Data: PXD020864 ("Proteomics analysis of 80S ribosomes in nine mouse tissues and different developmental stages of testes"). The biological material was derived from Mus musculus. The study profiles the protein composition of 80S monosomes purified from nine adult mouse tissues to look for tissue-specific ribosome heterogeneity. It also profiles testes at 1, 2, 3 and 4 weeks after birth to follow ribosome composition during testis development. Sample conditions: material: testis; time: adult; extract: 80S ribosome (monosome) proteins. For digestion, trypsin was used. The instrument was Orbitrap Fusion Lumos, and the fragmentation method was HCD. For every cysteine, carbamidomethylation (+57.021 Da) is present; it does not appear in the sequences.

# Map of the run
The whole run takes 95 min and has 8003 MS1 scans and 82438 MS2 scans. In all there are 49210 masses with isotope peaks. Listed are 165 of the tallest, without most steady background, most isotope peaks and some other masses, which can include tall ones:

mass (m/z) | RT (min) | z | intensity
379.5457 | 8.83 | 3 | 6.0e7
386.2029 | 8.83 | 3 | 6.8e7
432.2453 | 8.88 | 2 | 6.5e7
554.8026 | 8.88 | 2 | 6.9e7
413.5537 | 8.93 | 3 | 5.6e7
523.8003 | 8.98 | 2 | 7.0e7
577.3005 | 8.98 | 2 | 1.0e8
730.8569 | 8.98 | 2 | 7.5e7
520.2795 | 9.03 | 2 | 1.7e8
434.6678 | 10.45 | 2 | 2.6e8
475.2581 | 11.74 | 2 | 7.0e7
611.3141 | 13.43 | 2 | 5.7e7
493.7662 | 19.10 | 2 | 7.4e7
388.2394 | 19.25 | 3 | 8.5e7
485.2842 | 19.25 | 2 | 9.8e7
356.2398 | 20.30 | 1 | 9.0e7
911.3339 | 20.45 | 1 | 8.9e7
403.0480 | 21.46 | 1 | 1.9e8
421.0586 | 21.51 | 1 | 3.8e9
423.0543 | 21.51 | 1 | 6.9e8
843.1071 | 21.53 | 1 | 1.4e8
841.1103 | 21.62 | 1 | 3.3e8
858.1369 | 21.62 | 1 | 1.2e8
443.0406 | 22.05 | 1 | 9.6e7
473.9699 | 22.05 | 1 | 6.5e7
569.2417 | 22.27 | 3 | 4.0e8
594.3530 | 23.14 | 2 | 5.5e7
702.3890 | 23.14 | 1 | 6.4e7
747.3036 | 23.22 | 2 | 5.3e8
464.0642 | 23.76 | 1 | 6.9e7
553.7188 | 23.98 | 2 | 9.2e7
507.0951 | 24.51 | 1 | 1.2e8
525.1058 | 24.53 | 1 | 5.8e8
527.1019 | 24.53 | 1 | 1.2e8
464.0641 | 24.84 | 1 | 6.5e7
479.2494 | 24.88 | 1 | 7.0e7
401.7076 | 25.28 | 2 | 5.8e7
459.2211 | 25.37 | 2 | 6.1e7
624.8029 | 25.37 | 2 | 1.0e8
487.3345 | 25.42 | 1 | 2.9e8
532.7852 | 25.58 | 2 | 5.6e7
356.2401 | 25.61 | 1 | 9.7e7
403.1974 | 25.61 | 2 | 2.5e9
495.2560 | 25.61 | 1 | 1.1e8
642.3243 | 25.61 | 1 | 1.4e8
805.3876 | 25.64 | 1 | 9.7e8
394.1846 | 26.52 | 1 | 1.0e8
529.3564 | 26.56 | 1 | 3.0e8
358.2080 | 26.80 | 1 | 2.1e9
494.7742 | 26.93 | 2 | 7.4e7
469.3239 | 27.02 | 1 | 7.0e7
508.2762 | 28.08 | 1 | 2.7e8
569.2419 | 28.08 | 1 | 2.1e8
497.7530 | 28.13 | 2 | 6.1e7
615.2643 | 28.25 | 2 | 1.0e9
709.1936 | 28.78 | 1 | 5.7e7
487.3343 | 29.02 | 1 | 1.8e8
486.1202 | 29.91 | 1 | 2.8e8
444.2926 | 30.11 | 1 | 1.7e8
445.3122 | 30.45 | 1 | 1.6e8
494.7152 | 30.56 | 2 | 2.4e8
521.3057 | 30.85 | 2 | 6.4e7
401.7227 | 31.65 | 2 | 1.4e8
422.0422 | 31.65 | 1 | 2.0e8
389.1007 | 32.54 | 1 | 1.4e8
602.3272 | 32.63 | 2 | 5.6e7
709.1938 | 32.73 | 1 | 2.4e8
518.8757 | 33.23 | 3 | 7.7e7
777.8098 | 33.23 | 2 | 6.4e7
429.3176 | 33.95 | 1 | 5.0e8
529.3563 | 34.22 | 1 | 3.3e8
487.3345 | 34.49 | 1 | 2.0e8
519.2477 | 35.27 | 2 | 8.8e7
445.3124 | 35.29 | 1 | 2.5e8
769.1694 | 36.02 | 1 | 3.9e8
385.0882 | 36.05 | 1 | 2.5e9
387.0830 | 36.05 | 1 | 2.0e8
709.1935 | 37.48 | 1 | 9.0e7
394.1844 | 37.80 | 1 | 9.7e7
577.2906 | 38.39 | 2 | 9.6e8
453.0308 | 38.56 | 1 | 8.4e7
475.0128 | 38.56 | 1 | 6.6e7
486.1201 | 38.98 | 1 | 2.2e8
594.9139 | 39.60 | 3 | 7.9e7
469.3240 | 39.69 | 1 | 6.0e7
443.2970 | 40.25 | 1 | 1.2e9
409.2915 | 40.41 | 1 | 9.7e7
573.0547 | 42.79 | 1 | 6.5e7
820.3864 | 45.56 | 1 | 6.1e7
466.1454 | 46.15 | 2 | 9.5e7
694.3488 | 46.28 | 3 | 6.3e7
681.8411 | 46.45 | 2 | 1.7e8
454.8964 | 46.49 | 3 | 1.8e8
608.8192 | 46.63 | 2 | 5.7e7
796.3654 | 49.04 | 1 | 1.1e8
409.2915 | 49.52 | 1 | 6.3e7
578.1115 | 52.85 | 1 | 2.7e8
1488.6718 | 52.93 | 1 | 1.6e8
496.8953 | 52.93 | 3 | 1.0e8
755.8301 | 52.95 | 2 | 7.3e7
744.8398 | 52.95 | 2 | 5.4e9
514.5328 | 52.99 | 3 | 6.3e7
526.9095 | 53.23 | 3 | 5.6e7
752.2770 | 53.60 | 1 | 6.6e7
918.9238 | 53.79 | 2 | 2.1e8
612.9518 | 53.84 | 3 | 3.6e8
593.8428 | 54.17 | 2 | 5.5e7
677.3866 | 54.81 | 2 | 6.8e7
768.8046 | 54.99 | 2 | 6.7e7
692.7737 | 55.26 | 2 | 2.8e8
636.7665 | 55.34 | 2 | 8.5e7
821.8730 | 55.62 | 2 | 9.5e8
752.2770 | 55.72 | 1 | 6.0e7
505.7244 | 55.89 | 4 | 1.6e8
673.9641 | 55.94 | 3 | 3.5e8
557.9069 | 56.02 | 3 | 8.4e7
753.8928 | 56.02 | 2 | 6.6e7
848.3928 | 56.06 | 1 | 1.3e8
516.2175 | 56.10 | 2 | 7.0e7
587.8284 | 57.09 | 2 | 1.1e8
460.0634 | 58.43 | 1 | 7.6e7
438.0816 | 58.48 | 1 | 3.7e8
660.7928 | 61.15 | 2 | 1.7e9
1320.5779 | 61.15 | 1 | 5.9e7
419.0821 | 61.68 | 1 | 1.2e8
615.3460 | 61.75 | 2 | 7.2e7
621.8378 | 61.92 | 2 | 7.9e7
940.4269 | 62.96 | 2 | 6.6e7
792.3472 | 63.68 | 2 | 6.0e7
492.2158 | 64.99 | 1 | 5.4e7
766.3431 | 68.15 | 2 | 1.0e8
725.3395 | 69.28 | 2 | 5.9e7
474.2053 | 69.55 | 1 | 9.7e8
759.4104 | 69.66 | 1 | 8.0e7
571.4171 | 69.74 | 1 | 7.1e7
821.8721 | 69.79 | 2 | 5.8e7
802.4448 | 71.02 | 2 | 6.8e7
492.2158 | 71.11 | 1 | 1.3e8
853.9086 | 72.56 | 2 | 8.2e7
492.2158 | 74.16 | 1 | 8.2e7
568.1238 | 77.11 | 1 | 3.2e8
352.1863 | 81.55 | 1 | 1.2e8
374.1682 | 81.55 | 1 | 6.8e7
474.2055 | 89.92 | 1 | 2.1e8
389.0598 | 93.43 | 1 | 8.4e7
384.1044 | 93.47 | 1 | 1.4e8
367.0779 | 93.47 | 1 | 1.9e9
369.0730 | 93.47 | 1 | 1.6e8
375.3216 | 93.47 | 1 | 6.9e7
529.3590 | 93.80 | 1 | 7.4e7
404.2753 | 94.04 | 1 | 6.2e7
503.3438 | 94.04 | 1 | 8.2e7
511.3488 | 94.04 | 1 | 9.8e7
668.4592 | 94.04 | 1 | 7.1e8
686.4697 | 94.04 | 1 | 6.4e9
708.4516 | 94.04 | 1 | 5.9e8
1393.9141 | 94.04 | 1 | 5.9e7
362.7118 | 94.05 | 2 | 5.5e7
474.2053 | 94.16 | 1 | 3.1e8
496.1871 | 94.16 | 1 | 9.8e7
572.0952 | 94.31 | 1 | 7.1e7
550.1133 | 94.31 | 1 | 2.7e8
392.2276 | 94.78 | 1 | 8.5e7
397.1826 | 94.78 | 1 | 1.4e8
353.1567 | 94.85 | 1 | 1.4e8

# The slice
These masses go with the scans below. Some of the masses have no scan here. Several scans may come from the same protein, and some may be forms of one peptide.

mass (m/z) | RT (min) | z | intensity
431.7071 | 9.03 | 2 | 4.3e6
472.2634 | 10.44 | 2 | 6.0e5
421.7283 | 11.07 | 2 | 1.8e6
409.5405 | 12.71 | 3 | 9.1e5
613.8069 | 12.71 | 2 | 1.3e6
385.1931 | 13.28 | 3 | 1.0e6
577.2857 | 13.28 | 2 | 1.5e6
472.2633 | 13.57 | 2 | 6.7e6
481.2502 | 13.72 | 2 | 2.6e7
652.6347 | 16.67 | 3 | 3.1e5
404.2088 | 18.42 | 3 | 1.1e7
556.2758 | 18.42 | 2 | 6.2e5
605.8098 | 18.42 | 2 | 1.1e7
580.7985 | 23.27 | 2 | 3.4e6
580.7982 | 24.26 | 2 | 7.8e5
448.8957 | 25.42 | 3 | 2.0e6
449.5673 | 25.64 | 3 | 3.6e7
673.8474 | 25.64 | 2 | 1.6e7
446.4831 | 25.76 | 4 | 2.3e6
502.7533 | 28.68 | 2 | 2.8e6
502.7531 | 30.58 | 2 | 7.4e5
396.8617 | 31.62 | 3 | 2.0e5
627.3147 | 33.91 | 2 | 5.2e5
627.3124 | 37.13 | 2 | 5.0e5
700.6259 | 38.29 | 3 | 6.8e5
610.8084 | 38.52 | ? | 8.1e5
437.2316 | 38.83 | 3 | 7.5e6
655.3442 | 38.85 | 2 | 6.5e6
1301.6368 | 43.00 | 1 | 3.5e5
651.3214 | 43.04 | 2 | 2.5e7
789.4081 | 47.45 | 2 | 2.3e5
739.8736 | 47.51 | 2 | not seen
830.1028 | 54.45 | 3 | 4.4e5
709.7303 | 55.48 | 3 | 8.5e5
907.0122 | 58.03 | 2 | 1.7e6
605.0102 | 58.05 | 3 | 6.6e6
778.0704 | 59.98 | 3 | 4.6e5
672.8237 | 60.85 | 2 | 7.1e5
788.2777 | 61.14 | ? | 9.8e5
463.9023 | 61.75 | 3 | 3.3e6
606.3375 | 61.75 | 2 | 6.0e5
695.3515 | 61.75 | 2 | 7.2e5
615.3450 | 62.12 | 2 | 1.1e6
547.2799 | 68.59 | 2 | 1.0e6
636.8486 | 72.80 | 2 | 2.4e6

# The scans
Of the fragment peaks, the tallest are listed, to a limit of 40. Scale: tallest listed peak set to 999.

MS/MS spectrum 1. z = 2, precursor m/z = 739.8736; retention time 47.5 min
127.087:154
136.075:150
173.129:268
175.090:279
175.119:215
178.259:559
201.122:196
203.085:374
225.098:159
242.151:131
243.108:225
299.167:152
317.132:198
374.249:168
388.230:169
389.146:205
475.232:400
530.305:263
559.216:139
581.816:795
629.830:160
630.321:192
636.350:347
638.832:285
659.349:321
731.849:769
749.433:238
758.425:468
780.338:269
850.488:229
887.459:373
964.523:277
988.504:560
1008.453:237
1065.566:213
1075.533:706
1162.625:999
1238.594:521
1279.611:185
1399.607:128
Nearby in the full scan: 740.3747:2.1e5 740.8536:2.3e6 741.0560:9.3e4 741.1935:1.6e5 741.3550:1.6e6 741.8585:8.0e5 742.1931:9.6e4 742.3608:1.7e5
Annotation: 1162.625 y10, 581.816 y10²⁺, 203.085 b2, 636.350 y5, 638.832 y11²⁺, 175.090 a2, 964.523 y8, 749.433 y6, 850.488 y7, 175.119 y1, 1065.566 y9, 317.132 b3, 630.321 y11-NH3²⁺, 374.249 y3, 629.830 y11-H2O²⁺
Match: AMNPTNTIFDAKR (almost certain)

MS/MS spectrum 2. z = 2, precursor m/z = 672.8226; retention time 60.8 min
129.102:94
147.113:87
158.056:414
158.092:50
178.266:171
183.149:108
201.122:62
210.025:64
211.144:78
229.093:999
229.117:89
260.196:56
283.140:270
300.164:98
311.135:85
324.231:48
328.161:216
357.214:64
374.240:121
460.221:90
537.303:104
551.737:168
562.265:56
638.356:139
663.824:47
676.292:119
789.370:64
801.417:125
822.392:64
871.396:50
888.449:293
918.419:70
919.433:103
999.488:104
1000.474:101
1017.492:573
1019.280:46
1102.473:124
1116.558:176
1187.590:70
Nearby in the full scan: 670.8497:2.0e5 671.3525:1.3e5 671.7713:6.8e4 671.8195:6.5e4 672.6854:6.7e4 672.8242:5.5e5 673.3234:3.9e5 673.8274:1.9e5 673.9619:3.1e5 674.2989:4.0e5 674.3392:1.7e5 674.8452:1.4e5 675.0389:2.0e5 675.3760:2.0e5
Annotation: 229.093 b2, 1017.492 y8, 158.056 b1, 888.449 y7, 328.161 b3, 1116.558 y9, 638.356 y5, 801.417 y6, 374.240 y3, 999.488 y8-H2O, 537.303 y4, 300.164 a3, 129.102 y1-H2O, 229.117 internal VE, 147.113 y1, 311.135 b3-NH3, 1187.590 y10, 357.214 y3-NH3, 201.122 internal VE-CO, 260.196 y2, 663.824 p-H2O²⁺
Match: [+43.0058]-NAVESYTYNIK (highly likely)

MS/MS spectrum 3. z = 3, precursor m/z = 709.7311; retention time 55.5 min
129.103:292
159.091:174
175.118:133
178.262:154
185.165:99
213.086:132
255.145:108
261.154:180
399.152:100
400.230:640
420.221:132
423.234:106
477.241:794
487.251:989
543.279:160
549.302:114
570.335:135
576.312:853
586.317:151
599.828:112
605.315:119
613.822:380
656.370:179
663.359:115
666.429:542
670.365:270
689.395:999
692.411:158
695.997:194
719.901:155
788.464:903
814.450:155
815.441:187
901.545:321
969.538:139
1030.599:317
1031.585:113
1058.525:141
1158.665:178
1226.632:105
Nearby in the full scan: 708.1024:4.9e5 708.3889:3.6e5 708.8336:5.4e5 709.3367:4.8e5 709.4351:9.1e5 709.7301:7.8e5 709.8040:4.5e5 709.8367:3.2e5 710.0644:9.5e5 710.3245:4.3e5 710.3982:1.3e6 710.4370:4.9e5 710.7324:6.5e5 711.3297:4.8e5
Annotation: 689.395 y7, 788.464 y8, 576.312 y6, 477.241 y5, 613.822 b11²⁺, 901.545 y9, 1030.599 y10, 670.365 b12²⁺, 543.279 b5, 719.901 b13²⁺, 969.538 b9, 175.118 y1, 420.221 y4, 605.315 b11-NH3²⁺, 549.302 b10²⁺, 1226.632 b11
Match: DAKLDKGQIQEIVLVGGSTR (almost certain)

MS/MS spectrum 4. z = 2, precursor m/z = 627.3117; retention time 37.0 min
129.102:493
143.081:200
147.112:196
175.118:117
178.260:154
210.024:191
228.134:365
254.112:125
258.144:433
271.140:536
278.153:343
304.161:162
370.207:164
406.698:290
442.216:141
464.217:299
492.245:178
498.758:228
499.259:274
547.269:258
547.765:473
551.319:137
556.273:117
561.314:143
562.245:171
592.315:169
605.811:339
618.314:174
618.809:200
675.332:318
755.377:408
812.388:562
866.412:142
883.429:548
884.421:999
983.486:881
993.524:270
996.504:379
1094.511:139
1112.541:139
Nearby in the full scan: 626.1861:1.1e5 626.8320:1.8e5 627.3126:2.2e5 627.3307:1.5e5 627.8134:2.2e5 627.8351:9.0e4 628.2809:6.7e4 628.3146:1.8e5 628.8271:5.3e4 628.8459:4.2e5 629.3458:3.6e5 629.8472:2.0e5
Annotation: 884.421 y7, 983.486 y8, 271.140 b2, 129.102 y1-H2O, 547.765 y9-NH3²⁺, 755.377 y6, 228.134 internal QV, 278.153 y2, 464.217 y4, 499.259 b4, 547.269 y9-H2O²⁺, 618.809 p-NH3²⁺, 143.081 b1, 147.112 y1, 492.245 y8²⁺, 618.314 p-H2O²⁺, 592.315 y5, 370.207 b3, 866.412 y7-H2O, 1094.511 y9-NH3, 254.112 b2-NH3, 556.273 y9²⁺
Match: [+43.0058]-VQVEYKGEMK (highly likely)

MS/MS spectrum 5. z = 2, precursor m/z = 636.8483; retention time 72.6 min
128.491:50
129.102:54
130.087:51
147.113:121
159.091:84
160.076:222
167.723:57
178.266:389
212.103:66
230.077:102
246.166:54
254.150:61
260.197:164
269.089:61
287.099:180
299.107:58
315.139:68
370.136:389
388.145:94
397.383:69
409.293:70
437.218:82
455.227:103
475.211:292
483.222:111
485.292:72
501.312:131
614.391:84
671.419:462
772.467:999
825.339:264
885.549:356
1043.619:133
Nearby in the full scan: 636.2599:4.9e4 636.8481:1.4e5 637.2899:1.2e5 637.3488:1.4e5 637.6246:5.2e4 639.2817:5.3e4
Annotation: 772.467 y7, 671.419 y6, 370.136 b4-H2O, 885.549 y8, 287.099 b3, 1043.619 y10, 501.312 y4, 483.222 b5-H2O, 230.077 b2, 388.145 b4, 614.391 y5, 485.292 y9-NH3²⁺, 269.089 b3-H2O
Match: [+43.0058]-DAGTITGLNVLR (highly likely)

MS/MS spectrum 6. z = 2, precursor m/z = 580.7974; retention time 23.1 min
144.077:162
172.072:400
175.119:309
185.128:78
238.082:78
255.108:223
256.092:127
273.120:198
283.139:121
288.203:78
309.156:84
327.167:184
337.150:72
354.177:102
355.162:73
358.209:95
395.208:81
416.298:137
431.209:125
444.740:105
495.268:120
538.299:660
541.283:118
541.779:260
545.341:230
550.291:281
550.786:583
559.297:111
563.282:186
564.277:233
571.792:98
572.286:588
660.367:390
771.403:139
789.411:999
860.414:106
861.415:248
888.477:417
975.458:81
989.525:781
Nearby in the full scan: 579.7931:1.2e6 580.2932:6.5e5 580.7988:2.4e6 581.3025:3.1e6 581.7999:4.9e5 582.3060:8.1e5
Annotation: 789.411 y6, 989.525 y8, 572.286 p-NH3²⁺, 888.477 y7, 172.072 b1, 660.367 y5, 175.119 y1, 545.341 y4, 255.108 b2-H2O, 273.120 b2, 144.077 a1, 771.403 y6-H2O, 416.298 y3, 256.092 b2-NH3, 495.268 y8²⁺, 444.740 y7²⁺, 354.177 b3-H2O, 571.792 p-H2O²⁺, 395.208 y6²⁺, 288.203 y2, 355.162 b3-NH3
Match: [+43.0058]-QTVEDEKLR (highly likely)

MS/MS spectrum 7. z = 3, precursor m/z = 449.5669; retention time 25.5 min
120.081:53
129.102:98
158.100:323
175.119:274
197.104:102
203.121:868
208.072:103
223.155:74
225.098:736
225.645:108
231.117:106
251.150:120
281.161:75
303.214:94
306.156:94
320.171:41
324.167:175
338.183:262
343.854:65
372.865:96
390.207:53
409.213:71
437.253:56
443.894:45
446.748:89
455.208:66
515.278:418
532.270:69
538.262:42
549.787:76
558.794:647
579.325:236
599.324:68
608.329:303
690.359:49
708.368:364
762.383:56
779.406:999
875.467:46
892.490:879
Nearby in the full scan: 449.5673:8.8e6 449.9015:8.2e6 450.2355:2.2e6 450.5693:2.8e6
Annotation: 779.406 y6, 892.490 y7, 203.121 a2, 225.098 internal SH, 558.794 y9²⁺, 515.278 y8²⁺, 708.368 y5, 608.329 y10²⁺, 175.119 y1, 338.183 internal SHL, 579.325 y4, 324.167 internal VSH, 251.150 internal HL, 225.645 y3²⁺, 231.117 b2, 197.104 internal SH-CO, 372.865 y9³⁺, 303.214 y2, 306.156 internal VSH-H2O, 446.748 y7²⁺, 549.787 y9-H2O²⁺, 281.161 y4-H2O²⁺, 223.155 internal HL-CO, 599.324 y10-H2O²⁺, 455.208 b4, 343.854 y8³⁺, 437.253 internal VSHL, 762.383 y6-NH3, 390.207 y6²⁺, 120.081 imm(F), 690.359 y5-H2O, 875.467 y7-NH3, 443.894 p-NH3³⁺, 320.171 b6²⁺
Match: MVSHLAEEFKR (almost certain)

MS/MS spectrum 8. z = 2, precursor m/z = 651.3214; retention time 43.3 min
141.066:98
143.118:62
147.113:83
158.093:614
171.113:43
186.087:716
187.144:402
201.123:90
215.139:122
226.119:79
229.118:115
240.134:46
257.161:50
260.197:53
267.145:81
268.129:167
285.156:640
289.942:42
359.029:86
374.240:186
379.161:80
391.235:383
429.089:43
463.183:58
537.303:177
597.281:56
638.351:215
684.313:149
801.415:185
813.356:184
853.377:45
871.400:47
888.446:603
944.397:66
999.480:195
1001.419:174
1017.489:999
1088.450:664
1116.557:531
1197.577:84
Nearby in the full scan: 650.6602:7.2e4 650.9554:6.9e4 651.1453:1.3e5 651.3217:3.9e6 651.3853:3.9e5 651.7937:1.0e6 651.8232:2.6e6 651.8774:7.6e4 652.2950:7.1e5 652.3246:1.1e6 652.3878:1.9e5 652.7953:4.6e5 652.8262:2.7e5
Relative to scan 2, this peptide measures about 43.00 Da lighter. Shared peaks include that scan's y2, y3, y4, y5, y6, y7, y8 and y9. Moved by the same mass: that scan's b2 to 186.087, b3 to 285.156.
Annotation: 1017.489 y8, 186.087 b2, 285.156 b3, 158.093 a2, 888.446 y7, 1116.557 y9, 638.351 y5, 999.480 y8-H2O, 374.240 y3, 801.415 y6, 537.303 y4, 268.129 b3-NH3, 229.118 internal VE, 201.123 internal VE-CO, 147.113 y1, 267.145 b3-H2O, 379.161 internal TYN, 143.118 internal AV-CO, 260.197 y2, 257.161 a3, 171.113 internal AV
Match: NAVESYTYNIK (almost certain)
Another precursor seems to contribute: TLSGMESYCVR, 2+, precursor 651.79. Ions: 215.139 b2, 597.281 y4, 684.313 y5, 813.356 y6, 944.397 y7, 1001.419 y8, 1088.450 y9

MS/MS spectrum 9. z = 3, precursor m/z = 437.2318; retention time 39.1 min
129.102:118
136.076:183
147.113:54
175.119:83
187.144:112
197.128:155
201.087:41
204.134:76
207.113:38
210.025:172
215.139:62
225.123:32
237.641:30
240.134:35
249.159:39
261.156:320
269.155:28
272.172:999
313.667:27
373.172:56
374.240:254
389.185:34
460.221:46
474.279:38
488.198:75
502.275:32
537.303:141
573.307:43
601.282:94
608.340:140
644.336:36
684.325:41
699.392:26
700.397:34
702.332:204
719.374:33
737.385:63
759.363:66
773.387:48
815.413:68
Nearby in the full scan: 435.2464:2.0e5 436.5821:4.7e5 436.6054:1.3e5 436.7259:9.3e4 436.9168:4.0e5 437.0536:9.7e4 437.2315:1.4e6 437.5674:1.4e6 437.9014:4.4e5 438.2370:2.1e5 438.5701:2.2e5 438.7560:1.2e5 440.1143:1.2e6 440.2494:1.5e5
Annotation: 261.156 y3, 374.240 y4, 136.076 imm(Y), 537.303 y5, 608.340 y6, 129.102 y1-H2O, 204.134 y2, 737.385 y7, 147.113 y1, 773.387 b7, 573.307 b5, 389.185 b3, 719.374 y7-H2O, 502.275 b4, 269.155 y5²⁺
Match: MKEIAEAYLGGK (almost certain)

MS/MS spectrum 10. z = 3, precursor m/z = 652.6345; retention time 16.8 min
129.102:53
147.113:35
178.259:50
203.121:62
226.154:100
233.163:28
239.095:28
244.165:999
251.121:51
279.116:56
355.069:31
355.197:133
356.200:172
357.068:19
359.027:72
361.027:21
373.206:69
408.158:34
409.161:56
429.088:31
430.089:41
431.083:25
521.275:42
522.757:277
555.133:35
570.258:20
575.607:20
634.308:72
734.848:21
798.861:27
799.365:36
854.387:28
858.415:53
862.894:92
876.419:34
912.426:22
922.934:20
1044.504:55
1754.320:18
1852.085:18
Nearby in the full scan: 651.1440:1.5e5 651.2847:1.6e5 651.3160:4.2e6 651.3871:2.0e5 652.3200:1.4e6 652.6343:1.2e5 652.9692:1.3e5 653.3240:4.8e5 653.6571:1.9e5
Annotation: 862.894 y14²⁺, 634.308 y10²⁺, 203.121 a2, 799.365 y13²⁺+i, 854.387 y14-NH3²⁺, 798.861 y13²⁺, 912.426 y15²⁺
Match: MVQEAERYKSEDEANR picked at isotope +1 (more likely than not)

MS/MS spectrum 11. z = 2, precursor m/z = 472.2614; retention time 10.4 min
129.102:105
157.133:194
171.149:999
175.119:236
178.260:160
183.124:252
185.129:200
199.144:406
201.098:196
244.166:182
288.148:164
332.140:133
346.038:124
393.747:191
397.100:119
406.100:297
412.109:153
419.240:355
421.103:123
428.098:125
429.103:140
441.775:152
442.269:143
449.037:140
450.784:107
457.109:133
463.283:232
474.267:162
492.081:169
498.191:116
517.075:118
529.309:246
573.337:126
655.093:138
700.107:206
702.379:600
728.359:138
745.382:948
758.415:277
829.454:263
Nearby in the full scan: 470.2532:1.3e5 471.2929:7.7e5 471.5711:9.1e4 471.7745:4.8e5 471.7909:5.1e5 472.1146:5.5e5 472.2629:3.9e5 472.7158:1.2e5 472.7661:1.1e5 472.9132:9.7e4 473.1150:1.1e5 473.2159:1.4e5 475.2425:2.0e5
Annotation: 171.149 a2, 745.382 y7, 199.144 b2, 529.309 y5, 244.166 y2, 728.359 y7-NH3, 129.102 y1-H2O
Match: VVSEGGK[+43.0058]PK (less likely)

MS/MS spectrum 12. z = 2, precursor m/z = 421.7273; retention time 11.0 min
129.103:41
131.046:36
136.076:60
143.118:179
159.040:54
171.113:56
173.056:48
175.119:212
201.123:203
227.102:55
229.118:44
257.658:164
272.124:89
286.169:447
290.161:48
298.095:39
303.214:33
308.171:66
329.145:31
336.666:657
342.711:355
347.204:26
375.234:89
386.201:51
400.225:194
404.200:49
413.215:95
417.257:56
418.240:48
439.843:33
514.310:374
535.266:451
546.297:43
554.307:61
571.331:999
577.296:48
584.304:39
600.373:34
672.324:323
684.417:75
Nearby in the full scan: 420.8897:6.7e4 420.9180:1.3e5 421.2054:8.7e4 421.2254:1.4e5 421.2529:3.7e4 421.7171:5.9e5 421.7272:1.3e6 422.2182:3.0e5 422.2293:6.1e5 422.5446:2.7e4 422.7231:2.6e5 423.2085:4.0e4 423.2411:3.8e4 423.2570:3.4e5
Annotation: 571.331 y5, 286.169 y5²⁺, 514.310 y4, 342.711 y6²⁺, 175.119 y1, 143.118 internal IG-CO, 257.658 y4²⁺, 413.215 p-NH3²⁺, 272.124 b2, 684.417 y6, 554.307 y5-NH3, 171.113 internal IG, 417.257 y3, 159.040 b1, 131.046 a1, 303.214 y2, 329.145 b3
Match: [+43.0058]-DIGPNKR (highly likely)

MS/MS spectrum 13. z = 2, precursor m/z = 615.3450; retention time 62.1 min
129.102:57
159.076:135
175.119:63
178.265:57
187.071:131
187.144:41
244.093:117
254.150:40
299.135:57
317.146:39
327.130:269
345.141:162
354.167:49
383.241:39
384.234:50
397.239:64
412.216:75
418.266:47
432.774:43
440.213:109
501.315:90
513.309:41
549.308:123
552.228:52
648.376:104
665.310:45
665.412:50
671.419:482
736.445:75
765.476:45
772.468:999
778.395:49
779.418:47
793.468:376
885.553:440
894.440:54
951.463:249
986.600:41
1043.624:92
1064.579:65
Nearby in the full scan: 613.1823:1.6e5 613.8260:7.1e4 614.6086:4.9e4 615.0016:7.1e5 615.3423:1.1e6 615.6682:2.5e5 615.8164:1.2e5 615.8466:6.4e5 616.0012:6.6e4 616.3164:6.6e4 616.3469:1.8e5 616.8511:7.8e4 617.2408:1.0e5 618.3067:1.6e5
Relative to scan 5, the neutral mass is about 43.01 Da lighter. Shared peaks include scan 5's y4, y6, y7, y8 and y10. Shifted by that mass: scan 5's b2 to 187.071, b3 to 244.093, b4 to 345.141.
Annotation: 772.468 y7, 671.419 y6, 885.553 y8, 327.130 b4-H2O, 345.141 b4, 159.076 a2, 187.071 b2, 244.093 b3, 440.213 b5-H2O, 1043.624 y10, 501.315 y4, 175.119 y1, 513.309 y10-H2O²⁺, 986.600 y9, 317.146 a4
Match: DAGTITGLNVLR (almost certain)
Another precursor seems to contribute: LNRLPAAGVGDMVMATVK, 3+, precursor 615.00. Ions: 384.234 b3, 418.266 y4, 549.308 y5, 648.376 y6, 665.412 b6, 736.445 b7, 779.418 y7, 793.468 b8, 894.440 y8, 951.463 y9, 1064.579 b11

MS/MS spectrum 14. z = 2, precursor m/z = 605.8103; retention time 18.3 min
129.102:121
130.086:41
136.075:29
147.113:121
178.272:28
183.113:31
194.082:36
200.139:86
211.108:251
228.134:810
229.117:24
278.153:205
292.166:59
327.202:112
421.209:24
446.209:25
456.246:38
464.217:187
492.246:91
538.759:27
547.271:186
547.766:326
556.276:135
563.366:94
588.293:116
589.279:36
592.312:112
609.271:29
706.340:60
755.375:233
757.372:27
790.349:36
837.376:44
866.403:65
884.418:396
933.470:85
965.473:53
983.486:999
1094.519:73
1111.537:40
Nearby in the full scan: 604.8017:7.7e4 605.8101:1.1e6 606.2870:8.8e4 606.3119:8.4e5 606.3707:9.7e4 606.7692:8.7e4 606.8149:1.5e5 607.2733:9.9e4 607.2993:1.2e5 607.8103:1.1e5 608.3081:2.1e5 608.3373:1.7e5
Against scan 4, the neutral mass is about 43.00 Da lighter. The peaks in common include scan 4's y2, y4, y5, y6, y7, y8, y8²⁺ and y9²⁺. Moved by the same mass: scan 4's b2 to 228.134, b3 to 327.202, b4 to 456.246.
Annotation: 983.486 y8, 228.134 b2, 884.418 y7, 547.766 y9-NH3²⁺, 211.108 b2-NH3, 755.375 y6, 278.153 y2, 464.217 y4, 547.271 y9-H2O²⁺, 556.276 y9²⁺, 129.102 y1-H2O, 147.113 y1, 327.202 b3, 592.312 y5, 492.246 y8²⁺, 200.139 a2, 933.470 b8, 1094.519 y9-NH3, 866.403 y7-H2O, 292.166 internal YK, 965.473 y8-H2O, 130.086 y1-NH3, 1111.537 y9, 456.246 b4, 136.075 imm(Y), 446.209 y4-H2O, 229.117 internal VE, 421.209 internal EYK
Match: VQVEYKGEMK (almost certain)

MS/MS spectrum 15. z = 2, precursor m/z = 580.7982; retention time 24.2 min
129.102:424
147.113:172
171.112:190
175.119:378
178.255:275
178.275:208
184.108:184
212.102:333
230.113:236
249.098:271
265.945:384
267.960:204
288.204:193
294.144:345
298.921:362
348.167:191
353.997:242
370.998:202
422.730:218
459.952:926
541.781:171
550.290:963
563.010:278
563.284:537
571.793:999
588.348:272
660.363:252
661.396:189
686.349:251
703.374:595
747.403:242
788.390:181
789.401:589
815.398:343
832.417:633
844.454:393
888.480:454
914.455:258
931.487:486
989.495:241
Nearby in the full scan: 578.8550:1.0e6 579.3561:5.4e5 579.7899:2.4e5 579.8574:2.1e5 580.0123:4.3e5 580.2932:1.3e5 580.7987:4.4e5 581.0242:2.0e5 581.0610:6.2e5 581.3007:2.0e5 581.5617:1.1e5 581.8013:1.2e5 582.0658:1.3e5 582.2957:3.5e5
Annotation: 571.793 p-H2O²⁺, 832.417 y6, 703.374 y5, 931.487 y7, 175.119 y1, 815.398 y6-NH3, 212.102 b2-H2O, 588.348 y4, 914.455 y7-NH3, 686.349 y5-NH3, 230.113 b2, 288.204 y2
Match: QTVEDEK[+43.0058]LR (highly likely)

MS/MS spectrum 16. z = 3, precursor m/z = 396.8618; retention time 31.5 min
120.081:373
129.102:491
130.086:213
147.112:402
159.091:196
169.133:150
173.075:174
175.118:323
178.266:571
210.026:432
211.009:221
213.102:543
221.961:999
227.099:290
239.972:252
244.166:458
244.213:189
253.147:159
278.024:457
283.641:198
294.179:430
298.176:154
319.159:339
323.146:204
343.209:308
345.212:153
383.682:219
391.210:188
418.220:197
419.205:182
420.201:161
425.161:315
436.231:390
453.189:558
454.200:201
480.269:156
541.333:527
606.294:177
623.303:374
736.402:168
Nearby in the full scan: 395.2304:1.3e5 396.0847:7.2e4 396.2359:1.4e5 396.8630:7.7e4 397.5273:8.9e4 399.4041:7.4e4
Annotation: 453.189 b4, 129.102 y1-H2O, 294.179 y2, 147.112 y1, 623.303 y5, 120.081 imm(F), 319.159 b6²⁺, 227.099 b4²⁺, 383.682 b7²⁺, 130.086 y1-NH3, 283.641 b5²⁺, 391.210 internal S[-18.0106]HLA
Match: M[+15.9949]VS[-18.0106]HLAEEFK (highly likely)

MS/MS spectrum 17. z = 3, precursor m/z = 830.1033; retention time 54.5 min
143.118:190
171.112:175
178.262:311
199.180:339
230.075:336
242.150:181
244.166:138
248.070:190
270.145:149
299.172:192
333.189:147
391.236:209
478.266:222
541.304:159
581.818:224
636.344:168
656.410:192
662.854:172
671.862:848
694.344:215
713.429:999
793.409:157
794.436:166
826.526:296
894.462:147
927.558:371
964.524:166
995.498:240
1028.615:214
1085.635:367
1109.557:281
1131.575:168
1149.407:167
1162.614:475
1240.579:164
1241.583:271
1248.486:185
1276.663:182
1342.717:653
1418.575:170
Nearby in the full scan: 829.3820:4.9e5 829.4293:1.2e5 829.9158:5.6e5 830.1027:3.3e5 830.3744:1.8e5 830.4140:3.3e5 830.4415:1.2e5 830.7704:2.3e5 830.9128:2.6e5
Compared with scan 1, this peptide measures about 1009.56 Da heavier. Recurring here: that scan's y5, y8, y10 and y10²⁺.
Annotation: 1162.614 y10, 199.180 a2, 581.818 y10²⁺, 1276.663 y11, 636.344 y5, 1131.575 y21²⁺, 964.524 y8, 541.304 b6, 894.462 b9-NH3
Match: LIGDAAKNQVAMNPTNTIFDAKR (highly likely)
Another precursor seems to contribute: GISCMNTTVSESPFK, 2+, precursor 829.38. Ions: 171.112 b2, 391.236 y3, 478.266 y4, 694.344 y6, 793.409 y7, 1109.557 y10

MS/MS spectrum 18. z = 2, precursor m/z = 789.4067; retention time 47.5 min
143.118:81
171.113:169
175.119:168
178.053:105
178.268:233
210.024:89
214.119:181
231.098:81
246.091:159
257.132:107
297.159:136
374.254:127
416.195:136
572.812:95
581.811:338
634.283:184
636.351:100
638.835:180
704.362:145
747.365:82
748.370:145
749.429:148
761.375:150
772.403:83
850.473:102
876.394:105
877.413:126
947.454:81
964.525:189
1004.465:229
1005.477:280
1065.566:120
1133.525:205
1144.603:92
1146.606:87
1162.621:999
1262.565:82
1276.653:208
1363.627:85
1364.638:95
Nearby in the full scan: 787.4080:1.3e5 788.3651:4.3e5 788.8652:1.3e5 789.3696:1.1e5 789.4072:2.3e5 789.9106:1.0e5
Compared with scan 1, the neutral mass is about 99.07 Da heavier. The peaks in common include that scan's y5, y6, y7, y8, y9, y10, y10²⁺ and y11²⁺. Shifted by that mass: that scan's b3 to 416.195 (b4 here).
Annotation: 1162.621 y10, 581.811 y10²⁺, 1276.653 y11, 964.525 y8, 638.835 y11²⁺, 171.113 b2, 175.119 y1, 246.091 internal MN, 749.429 y6, 704.362 y12²⁺, 416.195 b4, 374.254 y3, 1065.566 y9, 850.473 y7, 636.351 y5, 572.812 y10-H2O²⁺, 1144.603 y10-H2O, 143.118 a2
Match: VAMNPTNTIFDAKR (almost certain)

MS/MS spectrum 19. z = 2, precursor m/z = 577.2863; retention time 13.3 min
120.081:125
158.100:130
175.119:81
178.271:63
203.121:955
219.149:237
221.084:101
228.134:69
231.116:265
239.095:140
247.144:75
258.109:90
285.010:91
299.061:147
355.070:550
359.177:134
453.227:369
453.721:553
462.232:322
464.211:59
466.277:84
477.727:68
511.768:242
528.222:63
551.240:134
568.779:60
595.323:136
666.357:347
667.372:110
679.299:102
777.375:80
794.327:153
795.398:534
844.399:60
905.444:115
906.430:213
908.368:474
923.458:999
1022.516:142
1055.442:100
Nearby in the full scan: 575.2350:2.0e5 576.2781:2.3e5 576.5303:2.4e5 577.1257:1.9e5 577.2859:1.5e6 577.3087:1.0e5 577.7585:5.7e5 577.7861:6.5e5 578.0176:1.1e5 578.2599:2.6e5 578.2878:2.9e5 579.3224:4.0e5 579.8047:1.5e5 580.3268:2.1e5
Annotation: 923.458 y7, 203.121 a2, 453.721 y7-NH3²⁺, 795.398 y6, 453.227 y7-H2O²⁺, 666.357 y5, 462.232 y7²⁺, 231.116 b2, 511.768 y8²⁺, 906.430 y7-NH3, 595.323 y4, 359.177 b3, 905.444 y7-H2O, 258.109 internal QE, 466.277 y3, 228.134 internal VQ, 844.399 b7, 568.779 p-NH3²⁺
Match: MVQEAERYK (almost certain)

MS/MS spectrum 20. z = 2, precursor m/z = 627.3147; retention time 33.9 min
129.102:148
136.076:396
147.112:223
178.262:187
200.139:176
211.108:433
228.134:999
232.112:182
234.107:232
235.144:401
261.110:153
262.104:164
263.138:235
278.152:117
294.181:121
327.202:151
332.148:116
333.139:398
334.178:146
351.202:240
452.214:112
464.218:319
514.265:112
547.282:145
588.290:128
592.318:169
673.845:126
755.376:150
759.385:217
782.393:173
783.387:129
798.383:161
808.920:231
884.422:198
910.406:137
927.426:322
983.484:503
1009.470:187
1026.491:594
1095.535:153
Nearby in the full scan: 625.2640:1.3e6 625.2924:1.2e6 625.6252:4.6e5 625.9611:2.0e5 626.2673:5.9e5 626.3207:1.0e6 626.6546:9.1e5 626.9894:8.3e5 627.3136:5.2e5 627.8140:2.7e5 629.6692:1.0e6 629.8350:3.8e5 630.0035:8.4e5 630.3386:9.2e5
The same precursor as scan 4, but 3 min earlier. A modification may sit on another residue here, which would move the fragments between the two sites. The peaks in common include scan 4's y1, y2 and y4.
Annotation: 228.134 b2, 1026.491 y8, 211.108 b2-NH3, 136.076 imm(Y), 927.426 y7, 464.218 y4, 147.112 y1, 1009.470 y8-NH3, 200.139 a2, 798.383 y6, 327.202 b3, 129.102 y1-H2O, 910.406 y7-NH3, 278.152 y2
Match: VQVEYK[+43.0058]GEMK (more likely than not)

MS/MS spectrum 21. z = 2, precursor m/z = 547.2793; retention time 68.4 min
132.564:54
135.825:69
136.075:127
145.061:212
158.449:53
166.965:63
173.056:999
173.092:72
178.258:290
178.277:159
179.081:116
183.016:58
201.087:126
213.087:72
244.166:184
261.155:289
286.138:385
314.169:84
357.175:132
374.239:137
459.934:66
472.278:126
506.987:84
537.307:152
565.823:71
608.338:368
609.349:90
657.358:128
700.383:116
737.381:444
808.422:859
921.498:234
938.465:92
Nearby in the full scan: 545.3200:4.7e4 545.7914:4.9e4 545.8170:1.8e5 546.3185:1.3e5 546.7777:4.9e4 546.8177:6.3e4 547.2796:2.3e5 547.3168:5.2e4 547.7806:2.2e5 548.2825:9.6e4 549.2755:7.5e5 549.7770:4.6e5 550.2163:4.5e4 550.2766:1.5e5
Relative to scan 9, the neutral mass is about 216.13 Da lighter. Shared peaks include scan 9's y3, y4, y5, y6 and y7. Shifted by that mass: scan 9's b3 to 173.056 (b1 here), b4 to 286.138 (b2 here), b5 to 357.175 (b3 here).
Annotation: 173.056 b1, 808.422 y8, 737.381 y7, 286.138 b2, 608.338 y6, 261.155 y3, 921.498 y9, 145.061 a1, 537.307 y5, 374.239 y4, 357.175 b3, 136.075 imm(Y), 201.087 internal AE, 314.169 internal IAE, 173.092 internal AE-CO
Match: [+43.0058]-EIAEAYLGGK (highly likely)

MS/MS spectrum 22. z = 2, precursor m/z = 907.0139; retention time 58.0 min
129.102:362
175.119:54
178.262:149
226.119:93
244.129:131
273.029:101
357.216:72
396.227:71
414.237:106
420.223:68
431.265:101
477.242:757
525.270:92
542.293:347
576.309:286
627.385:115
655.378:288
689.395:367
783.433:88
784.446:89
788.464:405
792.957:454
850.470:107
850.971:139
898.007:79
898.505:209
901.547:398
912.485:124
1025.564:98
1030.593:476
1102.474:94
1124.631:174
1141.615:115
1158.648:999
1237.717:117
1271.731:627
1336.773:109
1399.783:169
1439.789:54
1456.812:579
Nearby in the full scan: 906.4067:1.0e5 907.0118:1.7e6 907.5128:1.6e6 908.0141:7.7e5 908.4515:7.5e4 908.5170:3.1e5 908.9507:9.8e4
Against scan 3, the neutral mass is about 314.16 Da lighter. Shared peaks include scan 3's y1, y4, y5, y6, y7, y8, y9 and y10. Shifted by that mass: that scan's b9 to 655.378 (b6 here), b11 to 912.485 (b8 here).
Annotation: 1158.648 y11, 477.242 y5, 1271.731 y12, 1456.812 y14, 1030.593 y10, 792.957 y15²⁺, 788.464 y8, 901.547 y9, 689.395 y7, 542.293 b5, 655.378 b6, 576.309 y6, 898.505 p-NH3²⁺, 1124.631 b10, 1399.783 y13, 850.971 y16²⁺+i, 244.129 internal DK, 912.485 b8, 1237.717 b11, 1141.615 y11-NH3, 627.385 a6, 1336.773 b12, 850.470 y16²⁺, 414.237 b4, 1025.564 b9, 525.270 b5-NH3, 784.446 y15-NH3²⁺, 783.433 b7, 898.007 p-H2O²⁺, 357.216 b3, 396.227 b4-H2O, 420.223 y4, 175.119 y1, 1439.789 y14-NH3
Match: LDKGQIQEIVLVGGSTR (almost certain)

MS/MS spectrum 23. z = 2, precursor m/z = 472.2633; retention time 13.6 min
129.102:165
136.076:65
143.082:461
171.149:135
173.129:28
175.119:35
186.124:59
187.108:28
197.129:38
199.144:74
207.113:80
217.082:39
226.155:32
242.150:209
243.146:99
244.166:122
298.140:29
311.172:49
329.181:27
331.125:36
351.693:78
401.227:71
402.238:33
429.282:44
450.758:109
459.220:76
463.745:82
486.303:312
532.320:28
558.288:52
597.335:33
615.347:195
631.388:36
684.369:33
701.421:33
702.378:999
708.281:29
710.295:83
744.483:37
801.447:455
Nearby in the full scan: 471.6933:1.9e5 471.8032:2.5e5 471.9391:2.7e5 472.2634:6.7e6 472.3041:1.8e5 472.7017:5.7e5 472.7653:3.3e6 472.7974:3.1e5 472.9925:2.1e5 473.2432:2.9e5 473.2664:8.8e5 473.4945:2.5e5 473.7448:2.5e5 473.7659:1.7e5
Annotation: 702.378 y7, 143.082 b1, 801.447 y8, 486.303 y5, 242.150 b2, 615.347 y6, 129.102 y1-H2O, 244.166 y2, 243.146 internal GGK, 351.693 y7²⁺, 401.227 y8²⁺, 186.124 internal GK, 311.172 b3-H2O, 429.282 y4, 217.082 internal SE, 331.125 internal SEGG, 597.335 y6-H2O, 684.369 y7-H2O, 226.155 y2-H2O, 187.108 internal VS, 329.181 b3
Match: [+43.0058]-VVSEGGKPK (more likely than not)

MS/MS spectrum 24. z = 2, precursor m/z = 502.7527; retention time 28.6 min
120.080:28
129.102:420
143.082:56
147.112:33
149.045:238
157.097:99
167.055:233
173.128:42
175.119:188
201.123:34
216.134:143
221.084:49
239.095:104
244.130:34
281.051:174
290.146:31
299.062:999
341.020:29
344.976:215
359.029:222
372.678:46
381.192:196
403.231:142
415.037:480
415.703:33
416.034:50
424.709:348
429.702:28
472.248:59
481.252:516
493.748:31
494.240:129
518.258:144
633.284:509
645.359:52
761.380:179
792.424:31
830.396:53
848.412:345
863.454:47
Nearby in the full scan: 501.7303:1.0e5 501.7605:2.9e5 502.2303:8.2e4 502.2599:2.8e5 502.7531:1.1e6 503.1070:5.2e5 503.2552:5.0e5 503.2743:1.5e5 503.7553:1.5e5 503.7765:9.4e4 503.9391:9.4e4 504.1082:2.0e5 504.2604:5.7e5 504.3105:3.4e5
Annotation: 633.284 y5, 129.102 a1, 424.709 y7²⁺, 848.412 y7, 381.192 y6²⁺, 175.119 y1, 761.380 y6, 518.258 y4, 216.134 a2, 403.231 y3, 494.240 p-NH3²⁺, 157.097 b1, 830.396 b7, 372.678 y6-NH3²⁺, 244.130 b2, 415.703 b7²⁺, 290.146 y2, 493.748 p-H2O²⁺
Match: [+43.0058]-LSKDDIDR (highly likely)

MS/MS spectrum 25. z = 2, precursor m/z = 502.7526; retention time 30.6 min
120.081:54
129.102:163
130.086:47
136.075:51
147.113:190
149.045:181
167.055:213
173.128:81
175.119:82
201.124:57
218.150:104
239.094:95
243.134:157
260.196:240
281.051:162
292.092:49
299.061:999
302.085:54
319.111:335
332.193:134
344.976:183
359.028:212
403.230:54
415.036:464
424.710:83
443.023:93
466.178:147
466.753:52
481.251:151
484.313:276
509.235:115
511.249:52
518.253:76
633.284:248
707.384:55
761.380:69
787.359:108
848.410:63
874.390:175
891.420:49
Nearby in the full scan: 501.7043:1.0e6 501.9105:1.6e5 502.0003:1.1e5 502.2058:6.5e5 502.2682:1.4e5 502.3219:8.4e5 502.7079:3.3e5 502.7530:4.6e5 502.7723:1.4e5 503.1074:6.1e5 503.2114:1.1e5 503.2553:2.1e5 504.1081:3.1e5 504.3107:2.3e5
Same precursor as scan 24, but 2 min later. Recurring here: scan 24's y1, y3, y4, y5, y6, y7 and y7²⁺.
Annotation: 633.284 y5, 129.102 a1, 424.710 y7²⁺, 175.119 y1, 518.253 y4, 761.380 y6, 848.410 y7, 403.230 y3
Match: [+43.0058]-LSKDDIDR (more likely than not); alternatively LSK[+43.0058]DDIDR (less likely)
These differ only in where the modification sits.

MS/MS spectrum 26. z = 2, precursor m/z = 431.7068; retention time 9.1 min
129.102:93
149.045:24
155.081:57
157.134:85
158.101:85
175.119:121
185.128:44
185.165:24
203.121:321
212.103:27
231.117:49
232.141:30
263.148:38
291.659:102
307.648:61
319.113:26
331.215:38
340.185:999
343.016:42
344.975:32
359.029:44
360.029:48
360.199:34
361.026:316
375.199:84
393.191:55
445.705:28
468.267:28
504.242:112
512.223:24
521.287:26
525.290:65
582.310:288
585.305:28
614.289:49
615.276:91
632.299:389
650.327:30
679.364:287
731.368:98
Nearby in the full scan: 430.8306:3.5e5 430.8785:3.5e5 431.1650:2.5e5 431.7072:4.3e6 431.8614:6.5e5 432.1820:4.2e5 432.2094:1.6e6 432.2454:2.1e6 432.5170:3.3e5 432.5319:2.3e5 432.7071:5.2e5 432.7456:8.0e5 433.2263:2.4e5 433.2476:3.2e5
Compared with scan 19, the neutral mass is about 291.16 Da lighter. Shared peaks include that scan's b2. Moved by the same mass: scan 19's y3 to 175.119 (y1 here), y5 to 375.199 (y3 here), y6 to 504.242 (y4 here), y7 to 632.299 (y5 here).
Annotation: 632.299 y5, 203.121 a2, 175.119 y1, 504.242 y4, 731.368 y6, 615.276 y5-NH3, 375.199 y3, 307.648 y5-H2O²⁺, 231.117 b2, 614.289 y5-H2O
Match: MVQEAER (almost certain)
Another precursor seems to contribute: LAPGGHVGR, 2+, precursor 432.25. Ions: 185.128 b2, 232.141 y2, 468.267 y4, 525.290 y5, 582.310 y6, 679.364 y7

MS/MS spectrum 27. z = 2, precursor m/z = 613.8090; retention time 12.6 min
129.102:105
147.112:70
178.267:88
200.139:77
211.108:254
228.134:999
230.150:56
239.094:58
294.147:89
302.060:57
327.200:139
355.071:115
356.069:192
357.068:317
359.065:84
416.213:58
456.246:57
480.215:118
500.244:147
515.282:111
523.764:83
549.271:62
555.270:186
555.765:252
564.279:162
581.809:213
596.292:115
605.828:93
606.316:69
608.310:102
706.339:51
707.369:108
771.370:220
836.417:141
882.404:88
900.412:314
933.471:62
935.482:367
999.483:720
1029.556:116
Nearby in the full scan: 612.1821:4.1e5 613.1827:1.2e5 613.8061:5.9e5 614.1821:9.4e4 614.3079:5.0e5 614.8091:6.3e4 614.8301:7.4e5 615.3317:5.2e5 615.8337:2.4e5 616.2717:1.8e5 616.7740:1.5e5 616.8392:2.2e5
Compared with scan 14, the neutral mass is about 16.00 Da heavier. The peaks in common include that scan's b2, b3, b4, b8 and y1. Shifted by that mass: that scan's y2 to 294.147, y4 to 480.215, y5 to 608.310, y6 to 771.370, y7 to 900.412.
Annotation: 228.134 b2, 999.483 y8, 935.482 y8-CH4SO, 900.412 y7, 211.108 b2-NH3, 555.765 y9-NH3²⁺, 771.370 y6, 581.809 p-CH4SO²⁺, 555.270 y9-H2O²⁺, 564.279 y9²⁺, 500.244 y8²⁺, 836.417 y7-CH4SO, 327.200 b3, 480.215 y4, 707.369 y6-CH4SO, 129.102 y1-H2O, 608.310 y5, 294.147 y2, 882.404 y7-H2O, 200.139 a2, 147.112 y1, 933.471 b8, 416.213 y4-CH4SO, 456.246 b4, 230.150 y2-CH4SO
Match: VQVEYKGEM[+15.9949]K (almost certain)

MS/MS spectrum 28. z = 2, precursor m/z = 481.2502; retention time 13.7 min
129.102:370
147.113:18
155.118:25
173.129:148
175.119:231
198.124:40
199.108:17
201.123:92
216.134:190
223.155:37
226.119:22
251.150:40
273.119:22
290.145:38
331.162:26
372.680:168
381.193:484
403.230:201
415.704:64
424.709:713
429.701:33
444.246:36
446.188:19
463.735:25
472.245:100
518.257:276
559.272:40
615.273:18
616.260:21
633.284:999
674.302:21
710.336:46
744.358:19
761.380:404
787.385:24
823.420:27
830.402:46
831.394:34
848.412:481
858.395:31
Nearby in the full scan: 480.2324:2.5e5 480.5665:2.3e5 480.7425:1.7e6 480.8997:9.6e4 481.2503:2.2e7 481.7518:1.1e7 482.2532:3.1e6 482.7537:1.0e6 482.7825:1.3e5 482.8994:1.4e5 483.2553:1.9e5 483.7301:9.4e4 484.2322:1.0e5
Relative to scan 24, this peptide measures about 43.00 Da lighter. Recurring here: scan 24's y2, y3, y4, y5, y6, y6²⁺, y7 and y7²⁺. Moved by the same mass: that scan's b2 to 201.123, b7 to 787.385.
Annotation: 633.284 y5, 424.709 y7²⁺, 381.193 y6²⁺, 848.412 y7, 761.380 y6, 518.257 y4, 175.119 y1, 403.230 y3, 216.134 internal SK, 372.680 y6-NH3²⁺, 173.129 a2, 472.245 p-H2O²⁺, 201.123 b2, 415.704 y7-H2O²⁺, 830.402 y7-H2O, 198.124 internal SK-H2O, 559.272 b5, 290.145 y2, 444.246 b4, 331.162 internal SKD, 787.385 b7, 273.119 y2-NH3, 616.260 y5-NH3, 744.358 y6-NH3, 446.188 internal SKDD, 615.273 y5-H2O
Match: LSKDDIDR (almost certain)

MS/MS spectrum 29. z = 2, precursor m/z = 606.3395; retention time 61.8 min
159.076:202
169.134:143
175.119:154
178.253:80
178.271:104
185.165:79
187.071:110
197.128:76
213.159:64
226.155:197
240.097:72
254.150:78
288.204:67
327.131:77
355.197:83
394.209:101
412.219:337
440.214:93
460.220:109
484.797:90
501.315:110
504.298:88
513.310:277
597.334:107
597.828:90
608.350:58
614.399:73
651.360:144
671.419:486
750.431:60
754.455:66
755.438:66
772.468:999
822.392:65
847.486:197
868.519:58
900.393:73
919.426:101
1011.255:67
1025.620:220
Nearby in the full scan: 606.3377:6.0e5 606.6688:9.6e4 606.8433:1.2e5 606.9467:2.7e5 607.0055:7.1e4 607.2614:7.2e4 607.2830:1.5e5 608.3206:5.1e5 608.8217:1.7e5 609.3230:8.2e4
Against scan 13, the neutral mass is about 18.01 Da lighter. The peaks in common include scan 13's b2, y1, y4, y6 and y7. Moved by the same mass: scan 13's b4 to 327.131, y10 to 1025.620.
Annotation: 772.468 y7, 671.419 y6, 412.219 a5, 513.310 y10²⁺, 1025.620 y10, 159.076 a2, 175.119 y1, 169.134 internal T[-18.0106]I-CO, 187.071 b2, 501.315 y4, 597.334 p-H2O²⁺, 440.214 b5, 484.797 y9²⁺, 597.828 p-NH3²⁺, 504.298 y10-H2O²⁺, 355.197 internal GT[-18.0106]IT, 185.165 internal VL-CO, 254.150 internal GT[-18.0106]I, 327.131 b4, 197.128 internal T[-18.0106]I, 614.399 y5, 288.204 y2, 754.455 y7-H2O, 755.438 y7-NH3, 213.159 internal VL, 868.519 y8-NH3
Match: DAGT[-18.0106]ITGLNVLR (highly likely)

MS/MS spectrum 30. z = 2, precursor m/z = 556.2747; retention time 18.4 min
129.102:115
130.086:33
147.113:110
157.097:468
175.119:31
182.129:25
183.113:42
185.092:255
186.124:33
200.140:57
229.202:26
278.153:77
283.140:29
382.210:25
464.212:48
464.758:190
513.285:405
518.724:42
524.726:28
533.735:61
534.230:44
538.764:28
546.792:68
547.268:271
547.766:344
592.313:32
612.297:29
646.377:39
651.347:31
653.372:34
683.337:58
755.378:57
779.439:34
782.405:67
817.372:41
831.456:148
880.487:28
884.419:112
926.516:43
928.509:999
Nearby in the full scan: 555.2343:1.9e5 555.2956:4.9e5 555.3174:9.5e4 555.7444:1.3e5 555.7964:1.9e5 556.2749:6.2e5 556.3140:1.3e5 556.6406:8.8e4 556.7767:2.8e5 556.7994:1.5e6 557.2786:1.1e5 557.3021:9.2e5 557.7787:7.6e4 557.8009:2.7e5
Against scan 14, the neutral mass is about 99.07 Da lighter. The two peak together, so the shorter may have broken off the longer in the ion source. The peaks in common include that scan's y1, y2, y5, y6 and y7.
Annotation: 547.766 p-NH3²⁺, 547.268 p-H2O²⁺, 129.102 y1-H2O, 884.419 y7, 147.113 y1, 278.153 y2, 200.140 a2, 755.378 y6, 817.372 b7-NH3, 130.086 y1-NH3, 592.313 y5
Match: QVEYKGEMK (highly likely)

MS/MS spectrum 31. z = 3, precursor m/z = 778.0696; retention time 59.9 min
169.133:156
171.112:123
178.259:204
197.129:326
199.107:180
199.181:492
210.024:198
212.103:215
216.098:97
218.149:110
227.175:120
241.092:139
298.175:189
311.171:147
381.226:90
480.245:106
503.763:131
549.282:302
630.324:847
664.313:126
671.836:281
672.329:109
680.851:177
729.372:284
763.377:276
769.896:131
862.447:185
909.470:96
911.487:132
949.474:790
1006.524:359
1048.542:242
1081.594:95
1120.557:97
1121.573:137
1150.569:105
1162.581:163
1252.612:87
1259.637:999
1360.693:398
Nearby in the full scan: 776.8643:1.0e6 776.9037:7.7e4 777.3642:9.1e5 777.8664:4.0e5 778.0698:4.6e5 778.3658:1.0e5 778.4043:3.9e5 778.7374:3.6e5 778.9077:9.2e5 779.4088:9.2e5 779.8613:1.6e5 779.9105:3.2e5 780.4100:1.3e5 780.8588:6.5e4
Against scan 17, the neutral mass is about 156.10 Da lighter. Shifted by that mass, divided by the ion's charge: that scan's y5 to 480.245 (y4 here), y10 to 1006.524 (y9 here), y10²⁺ to 503.763 (y9²⁺ here), y11 to 1120.557 (y10 here).
Annotation: 199.181 a2, 1006.524 y9, 911.487 b9, 503.763 y9²⁺, 227.175 b2, 218.149 y2, 480.245 y4, 1120.557 y10, 909.470 y8, 1081.594 b11
Match: LIGDAAKNQVAMNPTNTIFDAK (highly likely)
Another precursor seems to contribute: VPTPNVSVVDLTCR, 2+, precursor 778.91. Ions: 197.129 b2, 298.175 b3, 549.282 y4, 763.377 y6, 862.447 y7, 949.474 y8, 1048.542 y9, 1162.581 y10, 1259.637 y11, 1360.693 y12

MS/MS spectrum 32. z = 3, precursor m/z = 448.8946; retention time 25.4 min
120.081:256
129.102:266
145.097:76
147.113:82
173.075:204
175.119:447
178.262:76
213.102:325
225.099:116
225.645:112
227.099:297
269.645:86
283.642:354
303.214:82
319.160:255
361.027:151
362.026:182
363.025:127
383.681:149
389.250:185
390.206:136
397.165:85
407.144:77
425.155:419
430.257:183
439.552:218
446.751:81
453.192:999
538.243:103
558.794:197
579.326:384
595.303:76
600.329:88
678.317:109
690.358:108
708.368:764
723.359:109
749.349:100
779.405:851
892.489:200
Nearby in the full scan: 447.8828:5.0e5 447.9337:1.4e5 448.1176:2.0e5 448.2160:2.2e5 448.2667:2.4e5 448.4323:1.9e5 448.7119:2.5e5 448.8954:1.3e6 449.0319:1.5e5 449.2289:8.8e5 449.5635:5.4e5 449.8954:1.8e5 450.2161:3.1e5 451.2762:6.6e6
Compared with scan 16, this peptide measures about 156.10 Da heavier. Shared peaks include scan 16's b4, b4²⁺, b5²⁺, b6²⁺ and b7²⁺. Moved by the same mass: that scan's y1 to 303.214 (y2 here), y5 to 779.405 (y6 here).
Annotation: 453.192 b4, 779.405 y6, 708.368 y5, 175.119 y1, 579.326 y4, 283.642 b5²⁺, 227.099 b4²⁺, 120.081 imm(F), 319.160 b6²⁺, 892.489 y7, 383.681 b7²⁺, 390.206 y6²⁺, 225.645 y3²⁺, 690.358 y5-H2O, 303.214 y2, 446.751 y7²⁺
Match: M[+15.9949]VS[-18.0106]HLAEEFKR (about even)

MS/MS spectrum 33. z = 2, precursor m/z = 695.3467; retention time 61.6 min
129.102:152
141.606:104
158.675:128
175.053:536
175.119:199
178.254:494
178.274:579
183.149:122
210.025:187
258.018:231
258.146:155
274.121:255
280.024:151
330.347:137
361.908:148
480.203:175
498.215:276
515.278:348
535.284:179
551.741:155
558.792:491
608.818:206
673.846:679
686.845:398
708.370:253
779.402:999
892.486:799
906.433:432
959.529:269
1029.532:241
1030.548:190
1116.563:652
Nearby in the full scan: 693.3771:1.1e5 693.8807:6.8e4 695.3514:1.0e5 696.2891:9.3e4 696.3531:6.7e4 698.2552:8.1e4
Relative to scan 7, the neutral mass is about 43.00 Da heavier. The peaks in common include that scan's y1, y5, y6, y7, y8²⁺ and y9²⁺. Shifted by that mass: scan 7's b2 to 274.121, b4 to 498.215.
Annotation: 779.402 y6, 892.486 y7, 1116.563 y9, 175.053 b1, 558.792 y9²⁺, 686.845 p-NH3²⁺, 515.278 y8²⁺, 498.215 b4, 274.121 b2, 708.370 y5, 1029.532 y8, 175.119 y1, 480.203 b4-H2O
Match: [+43.0058]-MVSHLAEEFKR (highly likely)

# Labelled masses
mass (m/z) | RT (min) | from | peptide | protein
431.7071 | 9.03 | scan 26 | MVQEAER | Hspa2 (or a close relative)
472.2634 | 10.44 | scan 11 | VVSEGGK[+43.0058]PK (only a guess) | Hspa2, if the peptide is right
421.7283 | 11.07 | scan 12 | [+43.0058]-DIGPNKR | Hspa2
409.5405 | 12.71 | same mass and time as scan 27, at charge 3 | VQVEYKGEM[+15.9949]K | Hspa2
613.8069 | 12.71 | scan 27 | VQVEYKGEM[+15.9949]K | Hspa2
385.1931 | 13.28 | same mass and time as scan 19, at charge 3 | MVQEAERYK | Hspa2 (or a close relative)
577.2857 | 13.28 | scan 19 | MVQEAERYK | Hspa2 (or a close relative)
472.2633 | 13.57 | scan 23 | [+43.0058]-VVSEGGKPK (uncertain) | Hspa2, if the peptide is right
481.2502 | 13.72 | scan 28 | LSKDDIDR | Hspa2
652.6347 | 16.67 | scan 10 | MVQEAERYKSEDEANR picked at isotope +1 (uncertain) | Hspa2, if the peptide is right
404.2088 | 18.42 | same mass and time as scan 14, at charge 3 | VQVEYKGEMK | Hspa2
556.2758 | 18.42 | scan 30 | QVEYKGEMK | Hspa2
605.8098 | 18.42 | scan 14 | VQVEYKGEMK | Hspa2
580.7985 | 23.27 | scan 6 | [+43.0058]-QTVEDEKLR | Hspa2
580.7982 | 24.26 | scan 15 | QTVEDEK[+43.0058]LR | Hspa2
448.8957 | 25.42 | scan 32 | M[+15.9949]VS[-18.0106]HLAEEFKR (uncertain) | Hspa2, if the peptide is right
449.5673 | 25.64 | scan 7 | MVSHLAEEFKR | Hspa2
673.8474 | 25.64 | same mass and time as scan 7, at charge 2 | MVSHLAEEFKR | Hspa2
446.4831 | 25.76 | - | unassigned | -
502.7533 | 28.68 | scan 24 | [+43.0058]-LSKDDIDR | Hspa2
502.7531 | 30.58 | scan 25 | [+43.0058]-LSKDDIDR (site uncertain) | Hspa2
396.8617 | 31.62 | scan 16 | M[+15.9949]VS[-18.0106]HLAEEFK | Hspa2
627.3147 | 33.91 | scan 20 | VQVEYK[+43.0058]GEMK (uncertain) | Hspa2, if the peptide is right
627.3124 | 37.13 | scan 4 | [+43.0058]-VQVEYKGEMK | Hspa2
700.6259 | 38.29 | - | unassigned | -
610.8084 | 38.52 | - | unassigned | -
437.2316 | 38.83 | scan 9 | MKEIAEAYLGGK | Hspa2
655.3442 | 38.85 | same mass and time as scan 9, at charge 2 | MKEIAEAYLGGK | Hspa2
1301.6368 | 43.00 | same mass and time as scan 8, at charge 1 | NAVESYTYNIK | Hspa2
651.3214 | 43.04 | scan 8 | NAVESYTYNIK | Hspa2
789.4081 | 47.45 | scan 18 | VAMNPTNTIFDAKR | Hspa2
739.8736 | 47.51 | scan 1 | AMNPTNTIFDAKR | Hspa2
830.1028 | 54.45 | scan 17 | LIGDAAKNQVAMNPTNTIFDAKR | Hspa2
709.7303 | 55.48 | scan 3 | DAKLDKGQIQEIVLVGGSTR | Hspa2
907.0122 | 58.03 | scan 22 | LDKGQIQEIVLVGGSTR | Hspa2
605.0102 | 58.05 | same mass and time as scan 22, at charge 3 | LDKGQIQEIVLVGGSTR | Hspa2
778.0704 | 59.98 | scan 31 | LIGDAAKNQVAMNPTNTIFDAK | Hspa2
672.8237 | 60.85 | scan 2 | [+43.0058]-NAVESYTYNIK | Hspa2
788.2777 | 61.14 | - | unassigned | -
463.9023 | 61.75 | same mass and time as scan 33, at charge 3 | [+43.0058]-MVSHLAEEFKR | Hspa2
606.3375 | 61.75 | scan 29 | DAGT[-18.0106]ITGLNVLR | Hspa2
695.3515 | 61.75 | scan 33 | [+43.0058]-MVSHLAEEFKR | Hspa2
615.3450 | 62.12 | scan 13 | DAGTITGLNVLR | Hspa2
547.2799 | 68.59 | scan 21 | [+43.0058]-EIAEAYLGGK | Hspa2
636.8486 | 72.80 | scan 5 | [+43.0058]-DAGTITGLNVLR | Hspa2

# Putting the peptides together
- Scans 1, 2, 3, 4, 5, 6, 7, 8, 9, 12, 13, 14, 15, 16, 17, 18, 19, 21, 22, 24, 25, 26, 27, 28, 29, 30, 31 and 33: 19 peptides of Heat shock-related 70 kDa protein 2 (Hspa2, P17156). These scans cover residues 51-73, 104-113, 128-139, 161-172, 240-250, 255-261, 326-345, 513-529 and 543-562 of its 633 residues. 2 of the peptides could also come from a close relative. Scans 10, 11, 20, 23 and 32 may belong here too.